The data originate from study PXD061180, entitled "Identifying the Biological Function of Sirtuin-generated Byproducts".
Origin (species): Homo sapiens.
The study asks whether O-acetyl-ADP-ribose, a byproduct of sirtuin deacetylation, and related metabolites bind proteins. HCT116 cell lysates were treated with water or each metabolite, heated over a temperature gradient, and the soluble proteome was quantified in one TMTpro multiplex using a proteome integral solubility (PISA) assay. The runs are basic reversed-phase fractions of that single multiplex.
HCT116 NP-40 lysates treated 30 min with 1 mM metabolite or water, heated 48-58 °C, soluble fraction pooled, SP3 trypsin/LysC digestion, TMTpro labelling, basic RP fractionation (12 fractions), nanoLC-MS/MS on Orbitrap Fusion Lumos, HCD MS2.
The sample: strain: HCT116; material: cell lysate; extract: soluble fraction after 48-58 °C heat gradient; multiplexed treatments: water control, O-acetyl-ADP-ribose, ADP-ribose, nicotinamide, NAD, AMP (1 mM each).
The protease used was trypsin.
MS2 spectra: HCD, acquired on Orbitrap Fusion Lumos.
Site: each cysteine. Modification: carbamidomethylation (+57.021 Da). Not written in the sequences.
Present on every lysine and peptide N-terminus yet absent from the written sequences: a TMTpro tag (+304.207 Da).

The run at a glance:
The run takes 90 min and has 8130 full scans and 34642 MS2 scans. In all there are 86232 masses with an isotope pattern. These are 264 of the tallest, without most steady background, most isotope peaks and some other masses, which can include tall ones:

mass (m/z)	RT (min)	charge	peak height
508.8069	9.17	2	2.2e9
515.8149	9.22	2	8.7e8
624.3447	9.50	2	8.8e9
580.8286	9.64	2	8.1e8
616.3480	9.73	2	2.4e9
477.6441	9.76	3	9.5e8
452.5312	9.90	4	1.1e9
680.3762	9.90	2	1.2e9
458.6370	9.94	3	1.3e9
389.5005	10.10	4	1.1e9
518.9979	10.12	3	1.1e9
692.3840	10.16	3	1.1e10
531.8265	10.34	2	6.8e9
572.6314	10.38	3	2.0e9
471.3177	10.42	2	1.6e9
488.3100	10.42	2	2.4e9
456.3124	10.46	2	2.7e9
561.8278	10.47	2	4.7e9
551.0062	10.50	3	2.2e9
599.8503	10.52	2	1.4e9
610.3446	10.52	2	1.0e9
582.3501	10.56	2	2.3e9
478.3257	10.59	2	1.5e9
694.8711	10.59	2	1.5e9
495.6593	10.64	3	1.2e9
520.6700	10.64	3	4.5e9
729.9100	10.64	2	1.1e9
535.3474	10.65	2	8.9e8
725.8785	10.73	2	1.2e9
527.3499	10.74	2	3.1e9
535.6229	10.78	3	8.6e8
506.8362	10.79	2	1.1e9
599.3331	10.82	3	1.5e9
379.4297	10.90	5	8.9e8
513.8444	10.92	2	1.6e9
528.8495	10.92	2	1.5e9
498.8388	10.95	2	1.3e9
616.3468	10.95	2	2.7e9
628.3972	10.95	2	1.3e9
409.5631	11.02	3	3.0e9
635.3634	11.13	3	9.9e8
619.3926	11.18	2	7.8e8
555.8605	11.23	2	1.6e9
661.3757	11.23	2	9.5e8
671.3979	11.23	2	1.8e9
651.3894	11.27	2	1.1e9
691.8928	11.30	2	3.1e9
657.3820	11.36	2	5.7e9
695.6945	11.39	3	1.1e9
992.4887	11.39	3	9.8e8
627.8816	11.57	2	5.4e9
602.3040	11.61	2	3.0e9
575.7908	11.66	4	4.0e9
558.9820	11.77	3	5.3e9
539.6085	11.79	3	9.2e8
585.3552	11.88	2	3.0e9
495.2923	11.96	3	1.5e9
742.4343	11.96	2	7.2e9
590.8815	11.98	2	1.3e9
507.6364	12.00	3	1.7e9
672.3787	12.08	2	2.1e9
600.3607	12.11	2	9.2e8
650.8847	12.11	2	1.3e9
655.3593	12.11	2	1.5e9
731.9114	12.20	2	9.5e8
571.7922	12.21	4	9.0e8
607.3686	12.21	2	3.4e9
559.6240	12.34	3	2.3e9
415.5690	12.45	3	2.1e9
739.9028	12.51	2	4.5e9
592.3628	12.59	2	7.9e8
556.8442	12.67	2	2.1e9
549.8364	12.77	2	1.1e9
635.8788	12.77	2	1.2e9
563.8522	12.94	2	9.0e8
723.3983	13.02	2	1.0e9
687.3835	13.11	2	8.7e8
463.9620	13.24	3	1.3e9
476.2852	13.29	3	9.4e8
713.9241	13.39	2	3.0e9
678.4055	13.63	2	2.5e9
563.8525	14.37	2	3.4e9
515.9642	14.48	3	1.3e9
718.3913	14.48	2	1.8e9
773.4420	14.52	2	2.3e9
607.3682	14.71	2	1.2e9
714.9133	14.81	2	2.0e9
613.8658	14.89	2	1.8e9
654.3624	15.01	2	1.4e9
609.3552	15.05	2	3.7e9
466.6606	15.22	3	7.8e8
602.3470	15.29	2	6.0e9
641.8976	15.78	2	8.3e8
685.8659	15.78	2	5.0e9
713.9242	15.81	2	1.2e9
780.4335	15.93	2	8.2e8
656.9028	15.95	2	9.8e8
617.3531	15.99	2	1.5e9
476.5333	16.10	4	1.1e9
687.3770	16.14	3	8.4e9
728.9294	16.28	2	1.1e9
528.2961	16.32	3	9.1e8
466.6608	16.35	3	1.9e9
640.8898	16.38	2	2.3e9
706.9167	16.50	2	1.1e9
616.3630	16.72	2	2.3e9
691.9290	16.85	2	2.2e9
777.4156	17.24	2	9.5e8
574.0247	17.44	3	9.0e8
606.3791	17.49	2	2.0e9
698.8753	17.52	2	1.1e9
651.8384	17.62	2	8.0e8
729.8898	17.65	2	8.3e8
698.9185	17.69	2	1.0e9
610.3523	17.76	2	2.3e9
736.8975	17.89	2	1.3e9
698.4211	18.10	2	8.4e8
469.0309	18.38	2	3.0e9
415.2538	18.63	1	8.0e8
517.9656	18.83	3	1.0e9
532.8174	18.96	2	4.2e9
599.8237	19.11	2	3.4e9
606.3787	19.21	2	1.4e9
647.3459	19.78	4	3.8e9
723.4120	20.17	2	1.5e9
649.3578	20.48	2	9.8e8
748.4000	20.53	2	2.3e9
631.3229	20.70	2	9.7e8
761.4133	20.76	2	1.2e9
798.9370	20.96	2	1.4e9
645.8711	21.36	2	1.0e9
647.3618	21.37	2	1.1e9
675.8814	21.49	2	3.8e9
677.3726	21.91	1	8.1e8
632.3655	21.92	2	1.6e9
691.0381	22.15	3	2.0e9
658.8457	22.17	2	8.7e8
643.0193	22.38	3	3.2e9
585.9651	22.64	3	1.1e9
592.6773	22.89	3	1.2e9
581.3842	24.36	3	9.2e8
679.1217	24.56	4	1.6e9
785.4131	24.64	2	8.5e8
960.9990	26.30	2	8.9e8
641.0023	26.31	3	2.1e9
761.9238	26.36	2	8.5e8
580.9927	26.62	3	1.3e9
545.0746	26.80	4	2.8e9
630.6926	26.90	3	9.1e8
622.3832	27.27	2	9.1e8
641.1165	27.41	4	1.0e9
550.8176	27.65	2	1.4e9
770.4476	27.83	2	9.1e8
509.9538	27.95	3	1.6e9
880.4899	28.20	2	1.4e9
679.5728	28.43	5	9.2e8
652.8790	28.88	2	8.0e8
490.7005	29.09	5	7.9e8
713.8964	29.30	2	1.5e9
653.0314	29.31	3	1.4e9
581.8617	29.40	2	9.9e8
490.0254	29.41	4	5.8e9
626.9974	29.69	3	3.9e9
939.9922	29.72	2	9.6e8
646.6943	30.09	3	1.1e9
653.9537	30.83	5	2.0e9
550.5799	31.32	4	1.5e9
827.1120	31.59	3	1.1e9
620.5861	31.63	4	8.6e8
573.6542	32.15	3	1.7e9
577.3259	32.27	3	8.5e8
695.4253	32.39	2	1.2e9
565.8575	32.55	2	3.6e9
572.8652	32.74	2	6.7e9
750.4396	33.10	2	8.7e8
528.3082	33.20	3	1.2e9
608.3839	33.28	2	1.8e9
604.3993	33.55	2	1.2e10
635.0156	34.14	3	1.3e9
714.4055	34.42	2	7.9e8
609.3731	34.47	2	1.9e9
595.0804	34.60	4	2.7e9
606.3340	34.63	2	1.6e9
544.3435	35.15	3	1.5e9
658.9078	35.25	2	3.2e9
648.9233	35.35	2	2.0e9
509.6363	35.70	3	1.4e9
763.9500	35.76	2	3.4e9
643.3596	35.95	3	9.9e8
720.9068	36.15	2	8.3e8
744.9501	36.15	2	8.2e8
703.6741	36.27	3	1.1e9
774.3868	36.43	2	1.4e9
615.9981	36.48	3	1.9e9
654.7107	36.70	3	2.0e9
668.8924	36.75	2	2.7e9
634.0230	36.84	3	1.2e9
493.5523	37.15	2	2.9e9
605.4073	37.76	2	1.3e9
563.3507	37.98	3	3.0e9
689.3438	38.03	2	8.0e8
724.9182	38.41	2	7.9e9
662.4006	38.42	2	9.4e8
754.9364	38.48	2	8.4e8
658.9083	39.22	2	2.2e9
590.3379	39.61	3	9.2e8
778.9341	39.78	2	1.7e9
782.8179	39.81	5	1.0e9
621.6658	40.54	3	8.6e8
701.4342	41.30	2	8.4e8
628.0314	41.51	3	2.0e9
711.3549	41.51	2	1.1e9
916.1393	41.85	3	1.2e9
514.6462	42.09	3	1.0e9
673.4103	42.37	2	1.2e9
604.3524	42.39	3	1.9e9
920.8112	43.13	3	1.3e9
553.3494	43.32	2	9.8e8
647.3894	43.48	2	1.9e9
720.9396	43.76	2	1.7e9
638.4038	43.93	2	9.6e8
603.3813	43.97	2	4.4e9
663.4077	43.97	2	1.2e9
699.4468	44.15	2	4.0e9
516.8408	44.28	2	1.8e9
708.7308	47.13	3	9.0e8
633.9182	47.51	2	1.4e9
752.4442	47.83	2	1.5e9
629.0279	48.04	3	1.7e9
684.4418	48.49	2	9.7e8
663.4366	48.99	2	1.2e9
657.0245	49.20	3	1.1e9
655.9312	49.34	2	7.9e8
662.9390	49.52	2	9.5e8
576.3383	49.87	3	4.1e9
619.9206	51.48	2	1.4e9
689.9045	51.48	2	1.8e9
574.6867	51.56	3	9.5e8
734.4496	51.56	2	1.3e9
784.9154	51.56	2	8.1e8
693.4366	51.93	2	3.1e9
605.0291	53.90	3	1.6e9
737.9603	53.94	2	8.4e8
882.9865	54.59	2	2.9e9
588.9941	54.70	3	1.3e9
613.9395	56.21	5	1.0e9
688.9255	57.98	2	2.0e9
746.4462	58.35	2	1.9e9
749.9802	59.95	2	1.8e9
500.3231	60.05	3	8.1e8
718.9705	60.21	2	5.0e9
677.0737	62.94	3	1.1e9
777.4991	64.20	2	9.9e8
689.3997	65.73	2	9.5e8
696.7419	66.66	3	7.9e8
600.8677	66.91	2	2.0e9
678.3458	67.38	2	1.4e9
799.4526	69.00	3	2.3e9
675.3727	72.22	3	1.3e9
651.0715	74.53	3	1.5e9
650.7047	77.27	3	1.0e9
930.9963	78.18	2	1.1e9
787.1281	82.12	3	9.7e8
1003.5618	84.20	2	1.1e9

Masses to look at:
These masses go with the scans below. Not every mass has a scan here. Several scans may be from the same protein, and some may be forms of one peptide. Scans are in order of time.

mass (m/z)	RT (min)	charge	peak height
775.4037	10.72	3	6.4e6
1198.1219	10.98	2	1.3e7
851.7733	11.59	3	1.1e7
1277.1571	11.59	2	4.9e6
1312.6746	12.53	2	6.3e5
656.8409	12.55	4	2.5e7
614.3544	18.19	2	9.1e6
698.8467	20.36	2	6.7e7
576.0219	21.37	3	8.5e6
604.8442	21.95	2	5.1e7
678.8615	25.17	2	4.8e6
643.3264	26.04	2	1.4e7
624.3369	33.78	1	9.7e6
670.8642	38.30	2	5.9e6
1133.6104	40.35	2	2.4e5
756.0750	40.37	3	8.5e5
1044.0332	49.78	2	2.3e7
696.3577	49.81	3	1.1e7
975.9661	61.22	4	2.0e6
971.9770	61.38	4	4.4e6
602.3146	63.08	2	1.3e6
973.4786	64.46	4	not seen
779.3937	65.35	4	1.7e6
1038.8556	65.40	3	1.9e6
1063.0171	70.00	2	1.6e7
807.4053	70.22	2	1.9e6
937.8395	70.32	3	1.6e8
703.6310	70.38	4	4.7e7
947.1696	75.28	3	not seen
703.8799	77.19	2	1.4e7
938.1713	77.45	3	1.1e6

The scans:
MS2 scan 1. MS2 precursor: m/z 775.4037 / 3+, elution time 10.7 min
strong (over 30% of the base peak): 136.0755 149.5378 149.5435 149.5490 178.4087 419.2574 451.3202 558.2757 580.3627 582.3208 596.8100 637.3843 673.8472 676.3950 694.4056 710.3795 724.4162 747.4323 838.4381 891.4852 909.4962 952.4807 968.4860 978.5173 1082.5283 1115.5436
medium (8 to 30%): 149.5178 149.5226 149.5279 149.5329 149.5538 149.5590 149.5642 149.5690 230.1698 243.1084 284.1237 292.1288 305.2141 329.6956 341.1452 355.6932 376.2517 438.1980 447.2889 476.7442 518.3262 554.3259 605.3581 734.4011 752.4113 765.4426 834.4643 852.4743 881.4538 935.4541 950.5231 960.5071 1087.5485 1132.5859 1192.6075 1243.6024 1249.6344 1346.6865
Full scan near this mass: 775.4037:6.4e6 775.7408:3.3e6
Potential peptides: {"AAASAASGSPGPGEGSAGGEK": "99%"}
Source protein: Transcription intermediary factor 1-beta (TRIM28, Q13263)
Assigned peaks: internal PGE = 284.1237; whole tag = 305.2141; internal GPGE = 341.1452; b1 = 376.2517; internal PGPGE = 438.1980; b2 = 447.2889; y1 = 451.3202; b3 = 518.3262; y2 = 580.3627; y10 2+ = 596.8100; b4 = 605.3581; y3 = 637.3843; y12 2+ = 673.8472; b5 = 676.3950; y4 = 694.4056; b6 = 747.4323; y5 = 765.4426; b7 = 834.4643; y6 = 852.4743; b8 = 891.4852; y7 = 909.4962; a9 = 950.5231; b9-H2O = 960.5071; b9 = 978.5173; b11 = 1132.5859; y10 = 1192.6075; y11 = 1249.6344; y12 = 1346.6865

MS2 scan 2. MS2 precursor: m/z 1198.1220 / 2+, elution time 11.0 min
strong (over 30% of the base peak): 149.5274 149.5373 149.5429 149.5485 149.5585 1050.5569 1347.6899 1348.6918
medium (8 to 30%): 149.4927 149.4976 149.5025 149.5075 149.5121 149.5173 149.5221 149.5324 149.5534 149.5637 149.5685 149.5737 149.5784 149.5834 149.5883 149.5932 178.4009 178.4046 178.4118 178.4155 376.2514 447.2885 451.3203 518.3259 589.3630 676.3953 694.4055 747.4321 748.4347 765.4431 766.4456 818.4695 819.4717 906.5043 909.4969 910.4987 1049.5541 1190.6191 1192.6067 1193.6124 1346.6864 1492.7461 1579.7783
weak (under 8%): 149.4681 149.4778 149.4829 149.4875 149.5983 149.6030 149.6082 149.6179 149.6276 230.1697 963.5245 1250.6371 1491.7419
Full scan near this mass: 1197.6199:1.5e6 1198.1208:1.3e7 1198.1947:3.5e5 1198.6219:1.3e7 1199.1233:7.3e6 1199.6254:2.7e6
Against scan 1, the neutral mass is about 71.04 Da heavier. Shared peaks include that scan's b2, b3, y1, y4, y5, y7, y10 and y12. Moved by the same mass: scan 1's b4 to 676.3953 (b5 here), b5 to 747.4321 (b6 here), b6 to 818.4695 (b7 here), b9 to 1049.5541 (b10 here).
Potential peptides: {"AAAASAASGSPGPGEGSAGGEK": "99%"}
Source protein: Transcription intermediary factor 1-beta (TRIM28, Q13263)
Assigned peaks: b1 = 376.2514; b2 = 447.2885; y1 = 451.3203; b3 = 518.3259; b4 = 589.3630; b5 = 676.3953; y4 = 694.4055; b6 = 747.4321; y5 = 765.4431; b7 = 818.4695; b7 isotope = 819.4717; y7 = 909.4969; b10 = 1049.5541; y10 = 1192.6067; y12 = 1346.6864

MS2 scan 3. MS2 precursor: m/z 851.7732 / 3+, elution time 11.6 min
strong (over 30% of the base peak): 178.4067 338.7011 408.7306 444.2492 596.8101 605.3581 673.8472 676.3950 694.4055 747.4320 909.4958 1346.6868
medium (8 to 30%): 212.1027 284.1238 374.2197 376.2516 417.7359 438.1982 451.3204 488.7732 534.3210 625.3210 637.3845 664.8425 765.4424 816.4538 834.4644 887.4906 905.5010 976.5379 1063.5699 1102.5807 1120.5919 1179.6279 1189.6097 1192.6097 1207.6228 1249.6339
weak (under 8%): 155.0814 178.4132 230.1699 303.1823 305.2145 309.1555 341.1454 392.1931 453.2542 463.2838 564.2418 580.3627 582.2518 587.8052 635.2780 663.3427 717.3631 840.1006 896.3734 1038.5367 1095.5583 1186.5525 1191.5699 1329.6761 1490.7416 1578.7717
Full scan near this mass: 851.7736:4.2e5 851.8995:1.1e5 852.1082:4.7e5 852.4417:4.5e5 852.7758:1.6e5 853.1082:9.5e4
Relative to scan 2, the neutral mass is about 158.07 Da heavier. The peaks in common include that scan's b1, y1, y4, y5, y7, y10 and y12. Shifted by that mass: that scan's b2 to 605.3581 (b4 here), b3 to 676.3950 (b5 here), b4 to 747.4320 (b6 here), b5 to 834.4644 (b7 here), b6 to 905.5010 (b8 here).
Potential peptides: {"ASAAAASAASGSPGPGEGSAGGEK": "99%"}
Source protein: Transcription intermediary factor 1-beta (TRIM28, Q13263)
Assigned peaks: internal PG = 155.0814; internal GPG = 212.1027; internal PGE = 284.1238; whole tag = 305.2145; internal PGPG = 309.1555; y4-H2O 2+ = 338.7011; internal GPGE = 341.1454; y5-H2O 2+ = 374.2197; b1 = 376.2516; y6-H2O 2+ = 417.7359; internal PGPGE = 438.1982; y1 = 451.3204; b2 = 463.2838; b3 = 534.3210; y2 = 580.3627; y10-H2O 2+ = 587.8052; y10 2+ = 596.8101; b4 = 605.3581; y11 2+ = 625.3210; y3 = 637.3845; y12-H2O 2+ = 664.8425; y12 2+ = 673.8472; b5 = 676.3950; y4 = 694.4055; y13 2+ = 717.3631; b6 = 747.4320; y5 = 765.4424; b7-H2O = 816.4538; b7 = 834.4644; b8-H2O = 887.4906; b8 = 905.5010; y7 = 909.4958; b9 = 976.5379; y8 = 1038.5367; b10 = 1063.5699; y9 = 1095.5583; b11-H2O = 1102.5807; b11 = 1120.5919; a12 = 1179.6279; b12-H2O = 1189.6097; y10 = 1192.6097; b12 = 1207.6228; y11 = 1249.6339; y12 = 1346.6868; y14 = 1490.7416

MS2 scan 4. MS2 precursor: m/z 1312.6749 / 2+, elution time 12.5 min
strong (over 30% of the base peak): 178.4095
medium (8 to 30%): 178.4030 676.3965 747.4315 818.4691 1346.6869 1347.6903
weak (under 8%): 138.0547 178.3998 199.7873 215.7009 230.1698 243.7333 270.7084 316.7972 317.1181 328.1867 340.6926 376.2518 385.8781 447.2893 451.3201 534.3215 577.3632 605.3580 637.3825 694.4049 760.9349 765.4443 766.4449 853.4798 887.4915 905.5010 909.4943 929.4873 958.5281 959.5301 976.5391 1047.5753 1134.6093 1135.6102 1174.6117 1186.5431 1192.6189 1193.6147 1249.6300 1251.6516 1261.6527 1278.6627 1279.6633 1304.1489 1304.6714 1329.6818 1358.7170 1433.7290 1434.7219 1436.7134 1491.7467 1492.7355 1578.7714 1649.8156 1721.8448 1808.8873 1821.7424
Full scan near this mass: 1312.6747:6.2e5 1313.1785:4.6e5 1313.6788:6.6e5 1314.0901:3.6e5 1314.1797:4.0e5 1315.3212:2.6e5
Compared with scan 3, this peptide measures about 71.04 Da heavier. Recurring here: scan 3's y1, y3, y4, y5, y7, y10, y11 and y12. Shifted by that mass: that scan's b2 to 534.3215 (b3 here), b3 to 605.3580 (b4 here), b4 to 676.3965 (b5 here), b5 to 747.4315 (b6 here), b6 to 818.4691 (b7 here).
Potential peptides: {"AASAAAASAASGSPGPGEGSAGGEK": "99%"}
Source protein: Transcription intermediary factor 1-beta (TRIM28, Q13263)
Assigned peaks: b1 = 376.2518; b2 = 447.2893; y1 = 451.3201; b3 = 534.3215; a4 = 577.3632; b4 = 605.3580; y3 = 637.3825; b5 = 676.3965; y4 = 694.4049; b6 = 747.4315; y5 = 765.4443; b7 = 818.4691; b8-H2O = 887.4915; b8 = 905.5010; y7 = 909.4943; b9-H2O = 958.5281; b9-H2O isotope = 959.5301; b9 = 976.5391; b10 = 1047.5753; b11 = 1134.6093; y10-H2O = 1174.6117; y10 = 1192.6189; y10 isotope = 1193.6147; y11 = 1249.6300; b13 = 1278.6627; y12 = 1346.6869; y12 isotope = 1347.6903; y13 = 1433.7290; y13 isotope = 1434.7219

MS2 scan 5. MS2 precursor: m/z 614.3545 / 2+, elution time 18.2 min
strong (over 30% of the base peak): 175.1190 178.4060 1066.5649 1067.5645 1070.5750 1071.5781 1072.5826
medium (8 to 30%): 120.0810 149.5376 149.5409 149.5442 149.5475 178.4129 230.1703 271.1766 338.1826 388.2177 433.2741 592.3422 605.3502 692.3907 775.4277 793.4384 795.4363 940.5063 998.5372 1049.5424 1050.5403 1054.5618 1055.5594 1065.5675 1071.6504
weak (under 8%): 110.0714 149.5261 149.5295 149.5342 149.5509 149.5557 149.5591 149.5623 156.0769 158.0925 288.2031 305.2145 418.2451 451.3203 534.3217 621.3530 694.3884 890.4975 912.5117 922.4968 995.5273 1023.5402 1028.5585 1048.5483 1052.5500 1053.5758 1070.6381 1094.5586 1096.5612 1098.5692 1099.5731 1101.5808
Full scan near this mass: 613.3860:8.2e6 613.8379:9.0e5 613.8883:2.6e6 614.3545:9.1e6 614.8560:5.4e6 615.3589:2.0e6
Potential peptides: {"QTSATFLR": "99%"}
Source protein: 26S proteasome regulatory subunit 4 (PSMC1, P62191)
Assigned peaks: imm F = 120.0810; y1-NH3 = 158.0925; y1 = 175.1190; y2-NH3 = 271.1766; y2 = 288.2031; whole tag = 305.2145; y3-NH3 = 418.2451; b1 = 433.2741; b2 = 534.3217; prec-H2O 2+ = 605.3502; b3 = 621.3530; b4 = 692.3907; y6 = 694.3884; b5-H2O = 775.4277; b5 = 793.4384; y7 = 795.4363; a6 = 912.5117; b6-H2O = 922.4968; b6 = 940.5063

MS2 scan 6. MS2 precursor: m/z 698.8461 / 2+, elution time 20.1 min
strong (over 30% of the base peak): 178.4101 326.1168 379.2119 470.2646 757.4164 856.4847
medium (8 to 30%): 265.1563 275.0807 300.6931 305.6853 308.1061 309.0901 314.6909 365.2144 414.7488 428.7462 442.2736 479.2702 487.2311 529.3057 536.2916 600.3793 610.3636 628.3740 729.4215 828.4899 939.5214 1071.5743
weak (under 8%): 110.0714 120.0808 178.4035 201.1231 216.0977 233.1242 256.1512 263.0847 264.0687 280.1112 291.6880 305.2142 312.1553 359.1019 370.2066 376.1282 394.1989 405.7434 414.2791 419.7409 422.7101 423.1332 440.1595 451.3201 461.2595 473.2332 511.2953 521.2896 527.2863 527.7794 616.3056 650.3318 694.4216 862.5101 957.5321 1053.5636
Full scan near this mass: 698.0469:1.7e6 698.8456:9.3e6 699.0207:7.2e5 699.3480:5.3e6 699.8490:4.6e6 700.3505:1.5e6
Potential peptides: {"HSVEVTNCF": "99%"}
Source protein: Eukaryotic translation initiation factor 3 subunit F (EIF3F, O00303)
Assigned peaks: imm H = 110.0714; imm F = 120.0808; internal VT = 201.1231; internal TN = 216.0977; internal NC = 275.0807; whole tag = 305.2142; y2-H2O = 308.1061; y2 = 326.1168; b4-H2O 2+ = 370.2066; internal TNC = 376.1282; b4 2+ = 379.2119; a1 = 414.2791; b5-H2O 2+ = 419.7409; y3-NH3 = 423.1332; b5 2+ = 428.7462; y3 = 440.1595; b1 = 442.2736; b6-H2O 2+ = 470.2646; b6 2+ = 479.2702; b2-H2O = 511.2953; b7-H2O 2+ = 527.2863; b7-NH3 2+ = 527.7794; b2 = 529.3057; b7 2+ = 536.2916; a3 = 600.3793; b3-H2O = 610.3636; b8 2+ = 616.3056; b3 = 628.3740; a4 = 729.4215; b4 = 757.4164; a5 = 828.4899; b5 = 856.4847; b6-H2O = 939.5214; b6 = 957.5321; b7-H2O = 1053.5636; b7 = 1071.5743

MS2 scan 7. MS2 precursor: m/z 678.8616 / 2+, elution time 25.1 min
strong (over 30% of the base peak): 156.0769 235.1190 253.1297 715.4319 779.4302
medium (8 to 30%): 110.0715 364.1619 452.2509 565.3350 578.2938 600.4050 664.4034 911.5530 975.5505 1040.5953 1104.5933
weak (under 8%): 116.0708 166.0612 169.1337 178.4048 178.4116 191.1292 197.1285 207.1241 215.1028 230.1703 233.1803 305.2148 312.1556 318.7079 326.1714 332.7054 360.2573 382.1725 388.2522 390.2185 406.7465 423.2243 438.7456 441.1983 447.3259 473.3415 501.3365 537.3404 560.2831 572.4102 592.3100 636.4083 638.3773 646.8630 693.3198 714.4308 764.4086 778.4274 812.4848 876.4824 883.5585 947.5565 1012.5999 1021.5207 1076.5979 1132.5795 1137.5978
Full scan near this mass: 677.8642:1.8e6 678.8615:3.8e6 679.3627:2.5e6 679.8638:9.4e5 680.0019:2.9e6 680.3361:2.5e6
Potential peptides: {"M[+15.9949]IVDPVEPH": "99%"}
Source protein: Transcription intermediary factor 1-beta (TRIM28, Q13263)
Assigned peaks: imm H = 110.0715; y1 = 156.0769; internal PV-CO = 169.1337; internal PV = 197.1285; internal VD = 215.1028; y2-H2O = 235.1190; y2 = 253.1297; whole tag = 305.2148; internal VDP = 312.1556; internal PVE = 326.1714; y3-H2O = 364.1619; y3 = 382.1725; internal PVEP = 423.2243; internal DPVE = 441.1983; b1 = 452.2509; b2-CH4SO = 501.3365; a2 = 537.3404; y5-H2O = 560.2831; b2 = 565.3350; y5 = 578.2938; b3-CH4SO = 600.4050; a3 = 636.4083; prec-CH4SO 2+ = 646.8630; b3 = 664.4034; y6 = 693.3198; b4-CH4SO = 715.4319; b4 = 779.4302; b5-CH4SO = 812.4848; b5 = 876.4824; b6-CH4SO = 911.5530; a6 = 947.5565; b6 = 975.5505; b7-CH4SO = 1040.5953; a7 = 1076.5979; b7 = 1104.5933

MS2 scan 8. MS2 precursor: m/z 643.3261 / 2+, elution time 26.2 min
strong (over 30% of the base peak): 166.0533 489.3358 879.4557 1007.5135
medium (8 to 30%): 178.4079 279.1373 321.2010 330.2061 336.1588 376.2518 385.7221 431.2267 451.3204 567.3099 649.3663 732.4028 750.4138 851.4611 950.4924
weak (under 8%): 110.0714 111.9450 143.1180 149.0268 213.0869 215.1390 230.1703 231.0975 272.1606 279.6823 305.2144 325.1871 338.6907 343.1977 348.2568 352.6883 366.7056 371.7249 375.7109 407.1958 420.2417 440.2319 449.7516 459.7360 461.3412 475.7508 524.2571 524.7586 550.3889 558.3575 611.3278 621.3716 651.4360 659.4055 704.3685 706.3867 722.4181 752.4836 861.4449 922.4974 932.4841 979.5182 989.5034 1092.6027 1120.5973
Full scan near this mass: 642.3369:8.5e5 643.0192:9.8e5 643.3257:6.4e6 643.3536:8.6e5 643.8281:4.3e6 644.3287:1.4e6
Potential peptides: {"AICTEAGLM[+15.9949]": "99%"}
Source protein: 26S proteasome regulatory subunit 4 (PSMC1, P62191)
Assigned peaks: y1 = 166.0533; internal TE-H2O = 213.0869; y2-CH4SO = 215.1390; internal TE = 231.0975; y3-CH4SO = 272.1606; y2 = 279.1373; whole tag = 305.2144; y3 = 336.1588; y4-CH4SO = 343.1977; a1 = 348.2568; b1 = 376.2518; y4 = 407.1958; a2 = 461.3412; b2 = 489.3358; prec-CH4SO 2+ = 611.3278; a3 = 621.3716; b3 = 649.3663; a4 = 722.4181; b4-H2O = 732.4028; b4 = 750.4138; a5 = 851.4611; b5-H2O = 861.4449; b5 = 879.4557; a6 = 922.4974; b6-H2O = 932.4841; b6 = 950.4924; a7 = 979.5182; b7-H2O = 989.5034; b7 = 1007.5135; a8 = 1092.6027; b8 = 1120.5973

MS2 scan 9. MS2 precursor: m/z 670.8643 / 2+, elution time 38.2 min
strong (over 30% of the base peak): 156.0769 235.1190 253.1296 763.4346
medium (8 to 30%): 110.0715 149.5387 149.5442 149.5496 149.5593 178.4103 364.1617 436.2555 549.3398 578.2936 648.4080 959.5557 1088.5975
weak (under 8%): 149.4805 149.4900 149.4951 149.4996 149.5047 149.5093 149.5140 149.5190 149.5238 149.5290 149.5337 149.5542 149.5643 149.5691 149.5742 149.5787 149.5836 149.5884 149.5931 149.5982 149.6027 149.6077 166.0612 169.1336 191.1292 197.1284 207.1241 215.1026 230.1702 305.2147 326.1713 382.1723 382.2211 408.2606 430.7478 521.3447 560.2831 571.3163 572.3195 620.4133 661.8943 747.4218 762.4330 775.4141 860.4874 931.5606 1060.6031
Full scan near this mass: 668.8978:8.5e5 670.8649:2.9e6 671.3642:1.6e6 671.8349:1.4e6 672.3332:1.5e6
Against scan 7, this peptide measures about 15.99 Da lighter. Shared peaks include scan 7's y1, y2, y3 and y5. Shifted by that mass: that scan's b1 to 436.2555, b2 to 549.3398, b3 to 648.4080, b4 to 763.4346, b5 to 860.4874.
Potential peptides: {"MIVDPVEPH": "99%"}
Source protein: Transcription intermediary factor 1-beta (TRIM28, Q13263)
Assigned peaks: imm H = 110.0715; y1 = 156.0769; internal PV-CO = 169.1336; internal PV = 197.1284; internal VD = 215.1026; y2-H2O = 235.1190; y2 = 253.1296; whole tag = 305.2147; internal PVE = 326.1713; y3-H2O = 364.1617; y3 = 382.1723; a1 = 408.2606; b1 = 436.2555; a2 = 521.3447; b2 = 549.3398; y5-H2O = 560.2831; y5 = 578.2936; a3 = 620.4133; b3 = 648.4080; b4 = 763.4346; b5 = 860.4874; a6 = 931.5606; b6 = 959.5557; a7 = 1060.6031; b7 = 1088.5975

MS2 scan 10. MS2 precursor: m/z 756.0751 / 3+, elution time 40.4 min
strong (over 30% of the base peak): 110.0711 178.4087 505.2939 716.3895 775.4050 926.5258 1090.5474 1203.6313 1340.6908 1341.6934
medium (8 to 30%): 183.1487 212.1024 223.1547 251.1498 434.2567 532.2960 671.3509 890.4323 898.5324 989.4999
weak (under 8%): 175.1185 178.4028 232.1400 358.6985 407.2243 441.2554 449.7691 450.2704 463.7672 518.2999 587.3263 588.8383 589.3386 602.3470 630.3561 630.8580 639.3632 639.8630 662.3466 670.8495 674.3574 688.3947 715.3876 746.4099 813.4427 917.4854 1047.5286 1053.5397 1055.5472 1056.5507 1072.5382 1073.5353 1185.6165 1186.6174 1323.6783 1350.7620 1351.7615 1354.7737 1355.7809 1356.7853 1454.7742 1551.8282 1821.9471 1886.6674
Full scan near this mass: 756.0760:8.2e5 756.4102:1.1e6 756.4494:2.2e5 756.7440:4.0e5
Potential peptides: {"EAPNPIHLTVDTSLQNGR": "99%"}
Source protein: Eukaryotic translation initiation factor 3 subunit F (EIF3F, O00303)
Assigned peaks: imm H = 110.0711; y1 = 175.1185; internal PN = 212.1024; internal IH-CO = 223.1547; y2 = 232.1400; internal IH = 251.1498; b1 = 434.2567; b2 = 505.2939; b7 2+ = 532.2960; y5 = 587.3263; b8 2+ = 588.8383; b8 2+ isotope = 589.3386; b3 = 602.3470; b9-H2O 2+ = 630.3561; b9-H2O 2+ isotope = 630.8580; b9 2+ = 639.3632; b9 2+ isotope = 639.8630; y12 2+ = 670.8495; y12 2+ isotope = 671.3509; y6 = 674.3574; a4 = 688.3947; b4 = 716.3895; b11 2+ = 746.4099; y7 = 775.4050; b5 = 813.4427; y8 = 890.4323; a6 = 898.5324; b6 = 926.5258; y9 = 989.4999; y10-H2O = 1072.5382; y10-H2O isotope = 1073.5353; y10 = 1090.5474; y11-H2O = 1185.6165; y11-H2O isotope = 1186.6174; y11 = 1203.6313; y12 = 1340.6908; y12 isotope = 1341.6934

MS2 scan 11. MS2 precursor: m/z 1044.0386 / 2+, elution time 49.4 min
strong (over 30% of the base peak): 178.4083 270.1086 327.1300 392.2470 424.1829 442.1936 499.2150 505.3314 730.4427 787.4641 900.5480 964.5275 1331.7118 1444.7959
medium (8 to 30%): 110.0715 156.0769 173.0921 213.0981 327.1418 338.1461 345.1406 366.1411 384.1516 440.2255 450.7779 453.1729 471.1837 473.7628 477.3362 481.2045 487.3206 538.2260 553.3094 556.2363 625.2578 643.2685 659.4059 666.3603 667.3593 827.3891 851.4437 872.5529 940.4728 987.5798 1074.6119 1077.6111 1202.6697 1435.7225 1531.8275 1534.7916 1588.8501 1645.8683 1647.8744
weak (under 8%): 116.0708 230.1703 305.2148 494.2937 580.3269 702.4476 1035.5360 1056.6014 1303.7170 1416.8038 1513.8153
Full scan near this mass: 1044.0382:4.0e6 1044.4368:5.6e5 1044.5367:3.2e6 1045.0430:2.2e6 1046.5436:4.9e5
Potential peptides: {"SLPGAGLSSQELSGGPGDGP": "90%"}
Source protein: Transcription intermediary factor 1-beta (TRIM28, Q13263)
Assigned peaks: y1 = 116.0708; y2 = 173.0921; y3-H2O = 270.1086; whole tag = 305.2148; y4-H2O = 327.1300; y4 = 345.1406; b1 = 392.2470; y5-H2O = 424.1829; y5 = 442.1936; a2 = 477.3362; y6-H2O = 481.2045; b2-H2O = 487.3206; y6 = 499.2150; b2 = 505.3314; y7-H2O = 538.2260; y7 = 556.2363; y8-H2O = 625.2578; y8 = 643.2685; b4 = 659.4059; a5 = 702.4476; b5 = 730.4427; b6 = 787.4641; a7 = 872.5529; b7 = 900.5480; b8 = 987.5798; b9-H2O = 1056.6014; b9 = 1074.6119; b10 = 1202.6697; a11 = 1303.7170; b11 = 1331.7118; a12 = 1416.8038; b12 = 1444.7959; b13-H2O = 1513.8153; b13 = 1531.8275; b14 = 1588.8501; b15 = 1645.8683

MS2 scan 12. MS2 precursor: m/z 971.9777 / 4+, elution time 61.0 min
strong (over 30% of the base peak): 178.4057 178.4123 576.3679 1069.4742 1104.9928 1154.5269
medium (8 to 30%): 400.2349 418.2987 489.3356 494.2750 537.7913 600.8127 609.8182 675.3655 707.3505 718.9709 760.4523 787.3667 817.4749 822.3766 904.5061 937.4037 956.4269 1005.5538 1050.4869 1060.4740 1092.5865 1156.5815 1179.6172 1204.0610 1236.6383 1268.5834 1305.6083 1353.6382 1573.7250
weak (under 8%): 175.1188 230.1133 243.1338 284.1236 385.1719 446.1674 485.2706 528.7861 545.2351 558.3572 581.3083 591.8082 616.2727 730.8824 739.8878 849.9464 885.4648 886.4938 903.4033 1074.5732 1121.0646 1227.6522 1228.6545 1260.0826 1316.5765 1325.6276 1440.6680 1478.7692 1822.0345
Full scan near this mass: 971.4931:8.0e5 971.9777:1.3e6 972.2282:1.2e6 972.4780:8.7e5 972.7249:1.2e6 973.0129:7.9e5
Potential peptides: {"LASPSGSTSSGLEVVAPEGTSAPGGGPGTLDDSATICR + a sodium ion in place of a proton (+21.982 Da) (site open)": "90%"}
Source protein: Transcription intermediary factor 1-beta (TRIM28, Q13263)
Assigned peaks: y1 = 175.1188; internal LE = 243.1338; b1 = 418.2987; b2 = 489.3356; b3-H2O = 558.3572; b3 = 576.3679; y6 = 707.3505; b5 = 760.4523; y16 2+ = 787.3667; b6 = 817.4749; y7 = 822.3766; b7-H2O = 886.4938; b7 = 904.5061; y8 = 937.4037; b8 = 1005.5538; y9 = 1050.4869; y22-H2O 2+ = 1060.4740; y22 2+ = 1069.4742; b9-H2O = 1074.5732; b9 = 1092.5865; y23 2+ = 1104.9928; y24 2+ = 1154.5269; b10 = 1179.6172; y25 2+ = 1204.0610; b11 = 1236.6383; y26 2+ = 1268.5834; y12 = 1305.6083; y28 2+ = 1353.6382; y30 2+ = 1440.6680; b13 = 1478.7692; y16 = 1573.7250

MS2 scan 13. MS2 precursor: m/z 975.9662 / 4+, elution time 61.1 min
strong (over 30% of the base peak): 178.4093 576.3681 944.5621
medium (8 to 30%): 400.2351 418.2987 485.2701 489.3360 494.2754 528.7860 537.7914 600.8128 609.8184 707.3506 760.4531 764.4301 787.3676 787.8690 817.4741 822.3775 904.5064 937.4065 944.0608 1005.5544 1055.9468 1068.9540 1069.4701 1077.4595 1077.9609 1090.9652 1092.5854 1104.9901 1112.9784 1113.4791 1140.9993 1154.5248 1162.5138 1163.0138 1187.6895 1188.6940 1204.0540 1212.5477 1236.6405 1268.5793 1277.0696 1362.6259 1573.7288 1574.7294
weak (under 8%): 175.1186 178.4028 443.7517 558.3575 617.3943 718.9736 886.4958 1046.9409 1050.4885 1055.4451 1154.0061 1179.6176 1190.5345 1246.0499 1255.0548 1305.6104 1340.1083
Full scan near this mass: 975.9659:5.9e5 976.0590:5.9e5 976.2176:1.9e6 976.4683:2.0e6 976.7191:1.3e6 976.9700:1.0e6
Relative to scan 12, the neutral mass is about 15.95 Da heavier. The peaks in common include that scan's y1, y6, y7, y8, y9, y12, y16 and y16 2+. Shifted by that mass, divided by the ion's charge: scan 12's y22 2+ to 1077.4595, y23 2+ to 1112.9784, y24 2+ to 1162.5138.
Potential peptides: {"LASPSGSTSSGLEVVAPEGTSAPGGGPGTLDDSATICR plus a calcium ion in place of two protons (+37.947 Da), site not determined": "90%"}
Source protein: Transcription intermediary factor 1-beta (TRIM28, Q13263)
Assigned peaks: y1 = 175.1186; b1 = 418.2987; b2 = 489.3360; b3-H2O = 558.3575; b3 = 576.3681; y6 = 707.3506; b5 = 760.4531; y16 2+ = 787.3676; y16 2+ isotope = 787.8690; b6 = 817.4741; y7 = 822.3775; b7-H2O = 886.4958; b7 = 904.5064; y8 = 937.4065; b8 = 1005.5544; y9 = 1050.4885; y22-NH3 2+ = 1068.9540; y22 2+ = 1077.4595; y22 2+ isotope = 1077.9609; b9 = 1092.5854; y23 2+ = 1112.9784; y23 2+ isotope = 1113.4791; y24-NH3 2+ = 1154.0061; y24 2+ = 1162.5138; y24 2+ isotope = 1163.0138; b10 = 1179.6176; b11 = 1236.6405; y12 = 1305.6104; y13 = 1362.6259; y16 = 1573.7288; y16 isotope = 1574.7294

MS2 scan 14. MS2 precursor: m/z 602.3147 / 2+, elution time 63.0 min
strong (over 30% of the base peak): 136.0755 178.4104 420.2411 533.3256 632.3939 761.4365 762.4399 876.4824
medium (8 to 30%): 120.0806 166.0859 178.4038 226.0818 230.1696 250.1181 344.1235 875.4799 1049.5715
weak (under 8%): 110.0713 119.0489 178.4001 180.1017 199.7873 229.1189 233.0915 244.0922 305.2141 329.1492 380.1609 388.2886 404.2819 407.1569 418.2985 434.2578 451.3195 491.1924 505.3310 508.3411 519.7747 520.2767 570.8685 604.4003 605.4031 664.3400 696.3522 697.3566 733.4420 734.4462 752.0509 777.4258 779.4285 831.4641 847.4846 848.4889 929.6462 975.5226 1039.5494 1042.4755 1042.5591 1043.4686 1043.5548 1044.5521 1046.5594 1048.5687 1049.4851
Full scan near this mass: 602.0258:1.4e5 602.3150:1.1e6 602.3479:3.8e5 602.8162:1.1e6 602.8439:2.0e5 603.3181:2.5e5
Potential peptides: {"DIVENYF": "98%"}
Source protein: Transcription intermediary factor 1-beta (TRIM28, Q13263)
Assigned peaks: imm F = 120.0806; imm Y = 136.0755; y1 = 166.0859; internal EN-H2O = 226.0818; internal VE = 229.1189; internal EN = 244.0922; whole tag = 305.2141; y2 = 329.1492; internal ENY = 407.1569; b1 = 420.2411; a2 = 505.3310; b2 = 533.3256; a3 = 604.4003; b3 = 632.3939; a4 = 733.4420; b4 = 761.4365; a5 = 847.4846; b5 = 875.4799

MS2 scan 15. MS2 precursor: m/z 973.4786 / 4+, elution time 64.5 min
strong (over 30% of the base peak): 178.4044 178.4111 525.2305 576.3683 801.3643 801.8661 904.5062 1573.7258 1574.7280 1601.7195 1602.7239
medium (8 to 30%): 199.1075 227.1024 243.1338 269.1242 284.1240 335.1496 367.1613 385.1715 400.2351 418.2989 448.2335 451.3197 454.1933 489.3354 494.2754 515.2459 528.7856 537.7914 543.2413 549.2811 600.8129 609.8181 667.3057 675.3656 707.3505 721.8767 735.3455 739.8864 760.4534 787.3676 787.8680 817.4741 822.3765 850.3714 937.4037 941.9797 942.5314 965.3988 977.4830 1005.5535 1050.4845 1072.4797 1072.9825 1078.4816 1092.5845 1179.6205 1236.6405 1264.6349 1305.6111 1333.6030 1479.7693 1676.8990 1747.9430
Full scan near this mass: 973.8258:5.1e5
Compared with scan 12, this peptide measures about 6.00 Da heavier. Recurring here: that scan's b3, b5, b6, b7, b8, b9, b10 and b11. Shifted by that mass, divided by the ion's charge: that scan's y22 2+ to 1072.4797.
Potential peptides: {"LASPSGSTSSGLEVVAPEGTSAPGGGPGTLDDS[+27.9949]ATICR": "50%", "LASPSGSTSSGLEVVAPEGTSAPGGGPGT[+27.9949]LDDSATICR": "25%", "other": "25%"}
Source protein: Transcription intermediary factor 1-beta (TRIM28, Q13263), if the peptide is right
Assigned peaks (first sequence): internal PGGG = 269.1242; internal PEG = 284.1240; y2 = 335.1496; internal PEGT = 385.1715; b1 = 418.2989; y3 = 448.2335; b2 = 489.3354; internal PEGTSA = 543.2413; y4 = 549.2811; b3 = 576.3683; y12 2+ = 667.3057; y6 = 735.3455; b5 = 760.4534; y16 2+ = 801.3643; y16 2+ isotope = 801.8661; b6 = 817.4741; y7 = 850.3714; b7 = 904.5062; y8 = 965.3988; b8 = 1005.5535; y22 2+ = 1072.4797; y22 2+ isotope = 1072.9825; y9 = 1078.4816; b9 = 1092.5845; b10 = 1179.6205; b11 = 1236.6405; y12 = 1333.6030; y16 = 1601.7195; y16 isotope = 1602.7239; b15 = 1676.8990; b16 = 1747.9430

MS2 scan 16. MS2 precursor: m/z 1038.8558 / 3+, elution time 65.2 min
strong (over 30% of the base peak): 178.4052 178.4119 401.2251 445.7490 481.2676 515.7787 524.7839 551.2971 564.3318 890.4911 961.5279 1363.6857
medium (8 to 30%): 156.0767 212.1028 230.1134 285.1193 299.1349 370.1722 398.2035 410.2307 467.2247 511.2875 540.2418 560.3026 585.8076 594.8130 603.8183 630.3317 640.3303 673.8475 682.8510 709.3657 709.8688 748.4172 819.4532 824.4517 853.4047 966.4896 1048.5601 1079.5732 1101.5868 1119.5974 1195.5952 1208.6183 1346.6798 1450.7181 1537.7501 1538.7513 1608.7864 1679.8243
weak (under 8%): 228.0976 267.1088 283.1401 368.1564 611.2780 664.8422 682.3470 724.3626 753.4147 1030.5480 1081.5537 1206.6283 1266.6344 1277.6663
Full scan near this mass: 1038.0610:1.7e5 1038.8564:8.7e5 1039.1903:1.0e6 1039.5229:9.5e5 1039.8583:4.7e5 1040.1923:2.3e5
Potential peptides: {"STAPSAAASASASAAASSPAGGGAEALELLEH": "99%"}
Source protein: Transcription intermediary factor 1-beta (TRIM28, Q13263)
Assigned peaks: y1 = 156.0767; internal SAA-H2O = 212.1028; internal SAA = 230.1134; y2-H2O = 267.1088; internal PAGG = 283.1401; y2 = 285.1193; y3 = 398.2035; y4 = 511.2875; b3 = 564.3318; y5 = 640.3303; y14 2+ = 682.3470; b5 = 748.4172; y6 = 753.4147; b6 = 819.4532; y7 = 824.4517; b7 = 890.4911; b8 = 961.5279; b9-H2O = 1030.5480; b9 = 1048.5601; y10 = 1081.5537; b10-H2O = 1101.5868; b10 = 1119.5974; y12 = 1195.5952; b11 = 1206.6283; y13 = 1266.6344; b12 = 1277.6663; b13-H2O = 1346.6798; y14 = 1363.6857; y15 = 1450.7181; y16 = 1537.7501; y16 isotope = 1538.7513; y17 = 1608.7864; y18 = 1679.8243

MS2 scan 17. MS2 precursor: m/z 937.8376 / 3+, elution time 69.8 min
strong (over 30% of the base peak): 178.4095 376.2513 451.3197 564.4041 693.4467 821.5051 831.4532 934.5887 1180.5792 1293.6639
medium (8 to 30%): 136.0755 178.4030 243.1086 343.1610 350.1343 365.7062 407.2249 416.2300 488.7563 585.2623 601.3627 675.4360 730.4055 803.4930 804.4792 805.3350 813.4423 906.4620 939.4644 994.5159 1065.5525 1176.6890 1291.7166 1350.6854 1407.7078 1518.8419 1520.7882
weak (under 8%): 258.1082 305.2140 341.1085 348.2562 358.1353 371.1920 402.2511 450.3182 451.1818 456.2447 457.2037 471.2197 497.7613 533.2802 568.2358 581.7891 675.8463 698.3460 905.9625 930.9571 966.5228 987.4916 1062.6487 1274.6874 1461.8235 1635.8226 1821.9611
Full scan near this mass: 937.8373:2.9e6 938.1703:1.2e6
Potential peptides: {"APQETYADIGGLDNQIQEIK": "99%"}
Source protein: 26S proteasome regulatory subunit 4 (PSMC1, P62191)
Assigned peaks: imm Y = 136.0755; internal NQ = 243.1086; internal QE = 258.1082; whole tag = 305.2140; internal LDN = 343.1610; a1 = 348.2562; internal YAD = 350.1343; internal DNQ = 358.1353; internal IQE = 371.1920; b1 = 376.2513; y4-H2O 2+ = 402.2511; internal TYAD = 451.1818; y1 = 451.3197; internal LDNQ = 471.2197; y2 = 564.4041; b3 = 601.3627; y3-H2O = 675.4360; y3 = 693.4467; b4 = 730.4055; y4-H2O = 803.4930; y4-NH3 = 804.4792; b5-H2O = 813.4423; y4 = 821.5051; b5 = 831.4532; y5 = 934.5887; a6 = 966.5228; b6 = 994.5159; y6 = 1062.6487; b7 = 1065.5525; y7 = 1176.6890; b8 = 1180.5792; y8-NH3 = 1274.6874; y8 = 1291.7166; b9 = 1293.6639; b10 = 1350.6854; b11 = 1407.7078; y10 = 1461.8235; y11 = 1518.8419; b12 = 1520.7882; b13 = 1635.8226

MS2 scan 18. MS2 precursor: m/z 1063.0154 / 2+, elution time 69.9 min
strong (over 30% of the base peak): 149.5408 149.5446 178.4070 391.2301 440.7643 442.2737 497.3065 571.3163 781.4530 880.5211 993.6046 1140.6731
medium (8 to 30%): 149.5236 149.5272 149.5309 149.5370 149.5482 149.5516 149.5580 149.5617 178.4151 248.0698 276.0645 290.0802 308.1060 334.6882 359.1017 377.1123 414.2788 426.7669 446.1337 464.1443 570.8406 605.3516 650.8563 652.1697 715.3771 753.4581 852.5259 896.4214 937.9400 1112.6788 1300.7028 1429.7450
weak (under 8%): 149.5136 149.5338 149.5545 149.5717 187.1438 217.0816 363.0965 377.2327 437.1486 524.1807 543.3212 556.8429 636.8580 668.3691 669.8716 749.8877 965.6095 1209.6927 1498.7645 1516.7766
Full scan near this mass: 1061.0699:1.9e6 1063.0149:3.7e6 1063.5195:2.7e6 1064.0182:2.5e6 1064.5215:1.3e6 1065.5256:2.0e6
Potential peptides: {"HEPLVLFCESCDTLT": "99%"}
Source protein: Transcription intermediary factor 1-beta (TRIM28, Q13263)
Assigned peaks: internal ES = 217.0816; internal SC = 248.0698; internal CD = 276.0645; internal CE = 290.0802; internal FC = 308.1060; internal CES-H2O = 359.1017; internal SCD = 363.0965; internal CES = 377.1123; a1 = 414.2788; internal FCE = 437.1486; b1 = 442.2737; internal SCDT = 464.1443; internal FCES = 524.1807; a2 = 543.3212; b7 2+ = 570.8406; b2 = 571.3163; b8 2+ = 650.8563; b3 = 668.3691; b9 2+ = 715.3771; b10-H2O 2+ = 749.8877; a4 = 753.4581; b4 = 781.4530; a5 = 852.5259; b5 = 880.5211; b12 2+ = 896.4214; b13-H2O 2+ = 937.9400; a6 = 965.6095; b6 = 993.6046; a7 = 1112.6788; b7 = 1140.6731; b8 = 1300.7028; b9 = 1429.7450; b10-H2O = 1498.7645; b10 = 1516.7766

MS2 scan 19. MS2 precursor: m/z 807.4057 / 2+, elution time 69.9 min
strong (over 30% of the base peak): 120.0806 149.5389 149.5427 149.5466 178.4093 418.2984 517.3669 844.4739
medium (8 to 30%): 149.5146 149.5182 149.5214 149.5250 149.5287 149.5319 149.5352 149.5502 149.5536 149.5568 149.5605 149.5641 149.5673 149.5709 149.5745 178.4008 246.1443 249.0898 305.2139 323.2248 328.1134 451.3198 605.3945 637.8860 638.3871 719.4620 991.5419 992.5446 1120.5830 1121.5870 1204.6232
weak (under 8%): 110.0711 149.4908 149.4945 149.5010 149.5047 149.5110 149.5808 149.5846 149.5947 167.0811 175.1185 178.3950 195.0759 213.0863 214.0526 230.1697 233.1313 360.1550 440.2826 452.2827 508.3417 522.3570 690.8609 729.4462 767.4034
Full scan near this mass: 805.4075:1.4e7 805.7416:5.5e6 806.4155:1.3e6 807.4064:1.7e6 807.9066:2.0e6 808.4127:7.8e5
Potential peptides: {"IVPDDFETM[+15.9949]LN": "99%"}
Source protein: Eukaryotic translation initiation factor 3 subunit F (EIF3F, O00303)
Assigned peaks: imm F = 120.0806; y2 = 246.1443; whole tag = 305.2139; b1 = 418.2984; b2 = 517.3669; b4 = 729.4462; b5 = 844.4739; b6 = 991.5419; b7 = 1120.5830

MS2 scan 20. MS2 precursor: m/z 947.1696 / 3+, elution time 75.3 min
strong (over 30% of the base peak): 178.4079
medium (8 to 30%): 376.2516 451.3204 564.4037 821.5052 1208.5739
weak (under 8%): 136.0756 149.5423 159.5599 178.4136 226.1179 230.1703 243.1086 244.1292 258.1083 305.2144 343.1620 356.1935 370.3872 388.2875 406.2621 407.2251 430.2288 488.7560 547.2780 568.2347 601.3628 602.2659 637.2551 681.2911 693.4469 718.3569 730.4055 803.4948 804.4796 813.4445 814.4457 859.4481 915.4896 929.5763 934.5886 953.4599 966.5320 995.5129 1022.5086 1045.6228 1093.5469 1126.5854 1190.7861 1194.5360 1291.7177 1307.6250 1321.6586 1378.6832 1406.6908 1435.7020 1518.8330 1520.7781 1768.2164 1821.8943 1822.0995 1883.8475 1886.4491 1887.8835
Compared with scan 17, the neutral mass is about 28.00 Da heavier. Recurring here: scan 17's b4, y1, y2, y3, y4, y5, y8 and y11. Moved by the same mass: that scan's b5 to 859.4481, b6 to 1022.5086, b7 to 1093.5469, b8 to 1208.5739, b9 to 1321.6586.
Potential peptides: {"APQET[+27.9949]YADIGGLDNQIQEIK": "90%"}
Source protein: 26S proteasome regulatory subunit 4 (PSMC1, P62191)
Assigned peaks: imm Y = 136.0756; internal PQ = 226.1179; internal NQ = 243.1086; internal QE = 258.1083; whole tag = 305.2144; internal LDN = 343.1620; internal NQI = 356.1935; b1 = 376.2516; y1 = 451.3204; y2 = 564.4037; b3 = 601.3628; y3 = 693.4469; b4 = 730.4055; y4-H2O = 803.4948; y4-NH3 = 804.4796; y4 = 821.5052; b5 = 859.4481; y5 = 934.5886; b6 = 1022.5086; y6-NH3 = 1045.6228; b7 = 1093.5469; b8 = 1208.5739; y8 = 1291.7177; b9 = 1321.6586; b10 = 1378.6832; b11 = 1435.7020; y11 = 1518.8330

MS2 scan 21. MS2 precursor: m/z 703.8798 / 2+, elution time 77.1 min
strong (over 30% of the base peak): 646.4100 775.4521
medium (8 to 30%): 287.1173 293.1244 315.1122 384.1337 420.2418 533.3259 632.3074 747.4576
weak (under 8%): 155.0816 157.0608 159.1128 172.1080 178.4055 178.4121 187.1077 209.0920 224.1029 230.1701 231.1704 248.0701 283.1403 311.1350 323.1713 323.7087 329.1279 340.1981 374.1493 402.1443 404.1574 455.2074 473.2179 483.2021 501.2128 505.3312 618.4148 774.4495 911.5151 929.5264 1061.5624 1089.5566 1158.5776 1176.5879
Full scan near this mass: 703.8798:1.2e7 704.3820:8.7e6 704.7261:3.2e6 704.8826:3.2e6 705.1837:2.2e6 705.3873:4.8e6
Potential peptides: {"DLLEPGCSVL": "99%"}
Source protein: 26S proteasome regulatory subunit 4 (PSMC1, P62191)
Assigned peaks: internal PG = 155.0816; internal SV-CO = 159.1128; internal SV = 187.1077; y2 = 231.1704; internal CS = 248.0701; internal PGC = 315.1122; internal PGCS = 402.1443; internal GCSV = 404.1574; b1 = 420.2418; internal PGCSV = 501.2128; a2 = 505.3312; b2 = 533.3259; a3 = 618.4148; y6 = 632.3074; b3 = 646.4100; a4 = 747.4576; b4 = 775.4521; b6-H2O = 911.5151; b6 = 929.5264; a7 = 1061.5624; b7 = 1089.5566; b8-H2O = 1158.5776; b8 = 1176.5879

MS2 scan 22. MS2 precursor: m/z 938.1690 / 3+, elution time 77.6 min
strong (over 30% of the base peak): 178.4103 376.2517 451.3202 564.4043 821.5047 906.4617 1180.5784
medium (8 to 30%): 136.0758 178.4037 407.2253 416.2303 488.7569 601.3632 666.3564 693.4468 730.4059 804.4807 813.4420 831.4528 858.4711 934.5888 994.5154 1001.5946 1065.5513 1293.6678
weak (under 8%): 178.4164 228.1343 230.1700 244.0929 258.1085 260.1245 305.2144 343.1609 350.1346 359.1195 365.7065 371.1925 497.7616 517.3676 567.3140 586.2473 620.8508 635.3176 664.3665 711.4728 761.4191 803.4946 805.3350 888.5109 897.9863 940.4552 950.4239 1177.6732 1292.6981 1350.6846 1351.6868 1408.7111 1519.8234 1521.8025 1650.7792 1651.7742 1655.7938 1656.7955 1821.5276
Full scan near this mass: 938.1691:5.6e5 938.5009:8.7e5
Against scan 17, this peptide measures about 0.99 Da heavier. The peaks in common include that scan's b8, b9, b10, y1, y2, y3, y4 and y5. Shifted by that mass: that scan's y7 to 1177.6732, y8 to 1292.6981, y11 to 1519.8234.
Potential peptides: {"APQETYADIGGLDN[+0.9840]QIQEIK": "75%", "APQETYADIGGLDNQ[+0.9840]IQEIK": "20%"}
Source protein: 26S proteasome regulatory subunit 4 (PSMC1, P62191)
Assigned peaks (first sequence): imm Y = 136.0758; internal IGG = 228.1343; internal N[+0.9840]Q = 244.0929; internal QE = 258.1085; whole tag = 305.2144; internal DIGG = 343.1609; internal YAD = 350.1346; internal DN[+0.9840]Q = 359.1195; internal IQE = 371.1925; b1 = 376.2517; y1 = 451.3202; y2 = 564.4043; b3 = 601.3632; y3 = 693.4468; b4 = 730.4059; y4-H2O = 803.4946; y4-NH3 = 804.4807; b5-H2O = 813.4420; y4 = 821.5047; b5 = 831.4528; y5 = 934.5888; b6 = 994.5154; b7 = 1065.5513; y7 = 1177.6732; b8 = 1180.5784; y8 = 1292.6981; b9 = 1293.6678; b10 = 1350.6846; b10 isotope = 1351.6868; y11 = 1519.8234

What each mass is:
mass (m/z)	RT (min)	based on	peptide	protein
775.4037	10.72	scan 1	AAASAASGSPGPGEGSAGGEK	TRIM28
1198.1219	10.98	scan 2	AAAASAASGSPGPGEGSAGGEK	TRIM28
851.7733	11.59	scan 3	ASAAAASAASGSPGPGEGSAGGEK	TRIM28
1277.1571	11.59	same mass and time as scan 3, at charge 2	ASAAAASAASGSPGPGEGSAGGEK	TRIM28
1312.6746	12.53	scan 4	AASAAAASAASGSPGPGEGSAGGEK	TRIM28
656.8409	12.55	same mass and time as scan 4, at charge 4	AASAAAASAASGSPGPGEGSAGGEK	TRIM28
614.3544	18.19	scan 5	QTSATFLR	PSMC1
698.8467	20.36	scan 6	HSVEVTNCF	EIF3F
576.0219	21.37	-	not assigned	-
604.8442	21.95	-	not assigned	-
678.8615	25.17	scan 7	M[+15.9949]IVDPVEPH	TRIM28
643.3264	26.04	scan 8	AICTEAGLM[+15.9949]	PSMC1
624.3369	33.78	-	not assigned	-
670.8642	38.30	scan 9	MIVDPVEPH	TRIM28
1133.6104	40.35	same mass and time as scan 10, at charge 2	EAPNPIHLTVDTSLQNGR	EIF3F
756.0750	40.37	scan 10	EAPNPIHLTVDTSLQNGR	EIF3F
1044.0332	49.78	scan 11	SLPGAGLSSQELSGGPGDGP	TRIM28
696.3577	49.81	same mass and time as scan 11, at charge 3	SLPGAGLSSQELSGGPGDGP	TRIM28
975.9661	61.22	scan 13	LASPSGSTSSGLEVVAPEGTSAPGGGPGTLDDSATICR and a calcium ion in place of two protons (+37.947 Da), position not fixed by the fragments	TRIM28
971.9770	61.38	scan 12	LASPSGSTSSGLEVVAPEGTSAPGGGPGTLDDSATICR with a sodium ion in place of a proton (+21.982 Da) (unlocalised)	TRIM28
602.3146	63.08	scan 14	DIVENYF	TRIM28
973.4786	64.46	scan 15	LASPSGSTSSGLEVVAPEGTSAPGGGPGTLDDS[+27.9949]ATICR (uncertain)	TRIM28, if the peptide is right
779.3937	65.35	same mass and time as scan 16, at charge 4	STAPSAAASASASAAASSPAGGGAEALELLEH	TRIM28
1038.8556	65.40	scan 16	STAPSAAASASASAAASSPAGGGAEALELLEH	TRIM28
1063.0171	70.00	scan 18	HEPLVLFCESCDTLT	TRIM28
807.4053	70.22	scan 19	IVPDDFETM[+15.9949]LN	EIF3F
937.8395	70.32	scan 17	APQETYADIGGLDNQIQEIK	PSMC1
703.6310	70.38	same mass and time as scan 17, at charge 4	APQETYADIGGLDNQIQEIK	PSMC1
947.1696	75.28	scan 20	APQET[+27.9949]YADIGGLDNQIQEIK	PSMC1
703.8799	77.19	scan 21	DLLEPGCSVL	PSMC1
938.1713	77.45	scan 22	APQETYADIGGLDN[+0.9840]QIQEIK (site uncertain)	PSMC1

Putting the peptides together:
- Scans 1, 2, 3, 4, 7, 9, 11, 12, 13, 14, 16 and 18: 10 peptides of Transcription intermediary factor 1-beta (TRIM28, Q13263). These scans cover residues 7-31, 33-64, 128-134, 214-228, 378-386, 592-629 and 816-835 of its 835 residues. Scan 15 may belong here too.
- Scans 5, 8, 17, 20, 21 and 22: 4 peptides of 26S proteasome regulatory subunit 4 (PSMC1, P62191). These scans cover residues 142-151, 179-198, 242-249 and 397-405 of its 440 residues.
- Scans 6, 10 and 19: 3 peptides of Eukaryotic translation initiation factor 3 subunit F (EIF3F, O00303). These scans cover residues 127-135, 193-210 and 318-328 of its 357 residues.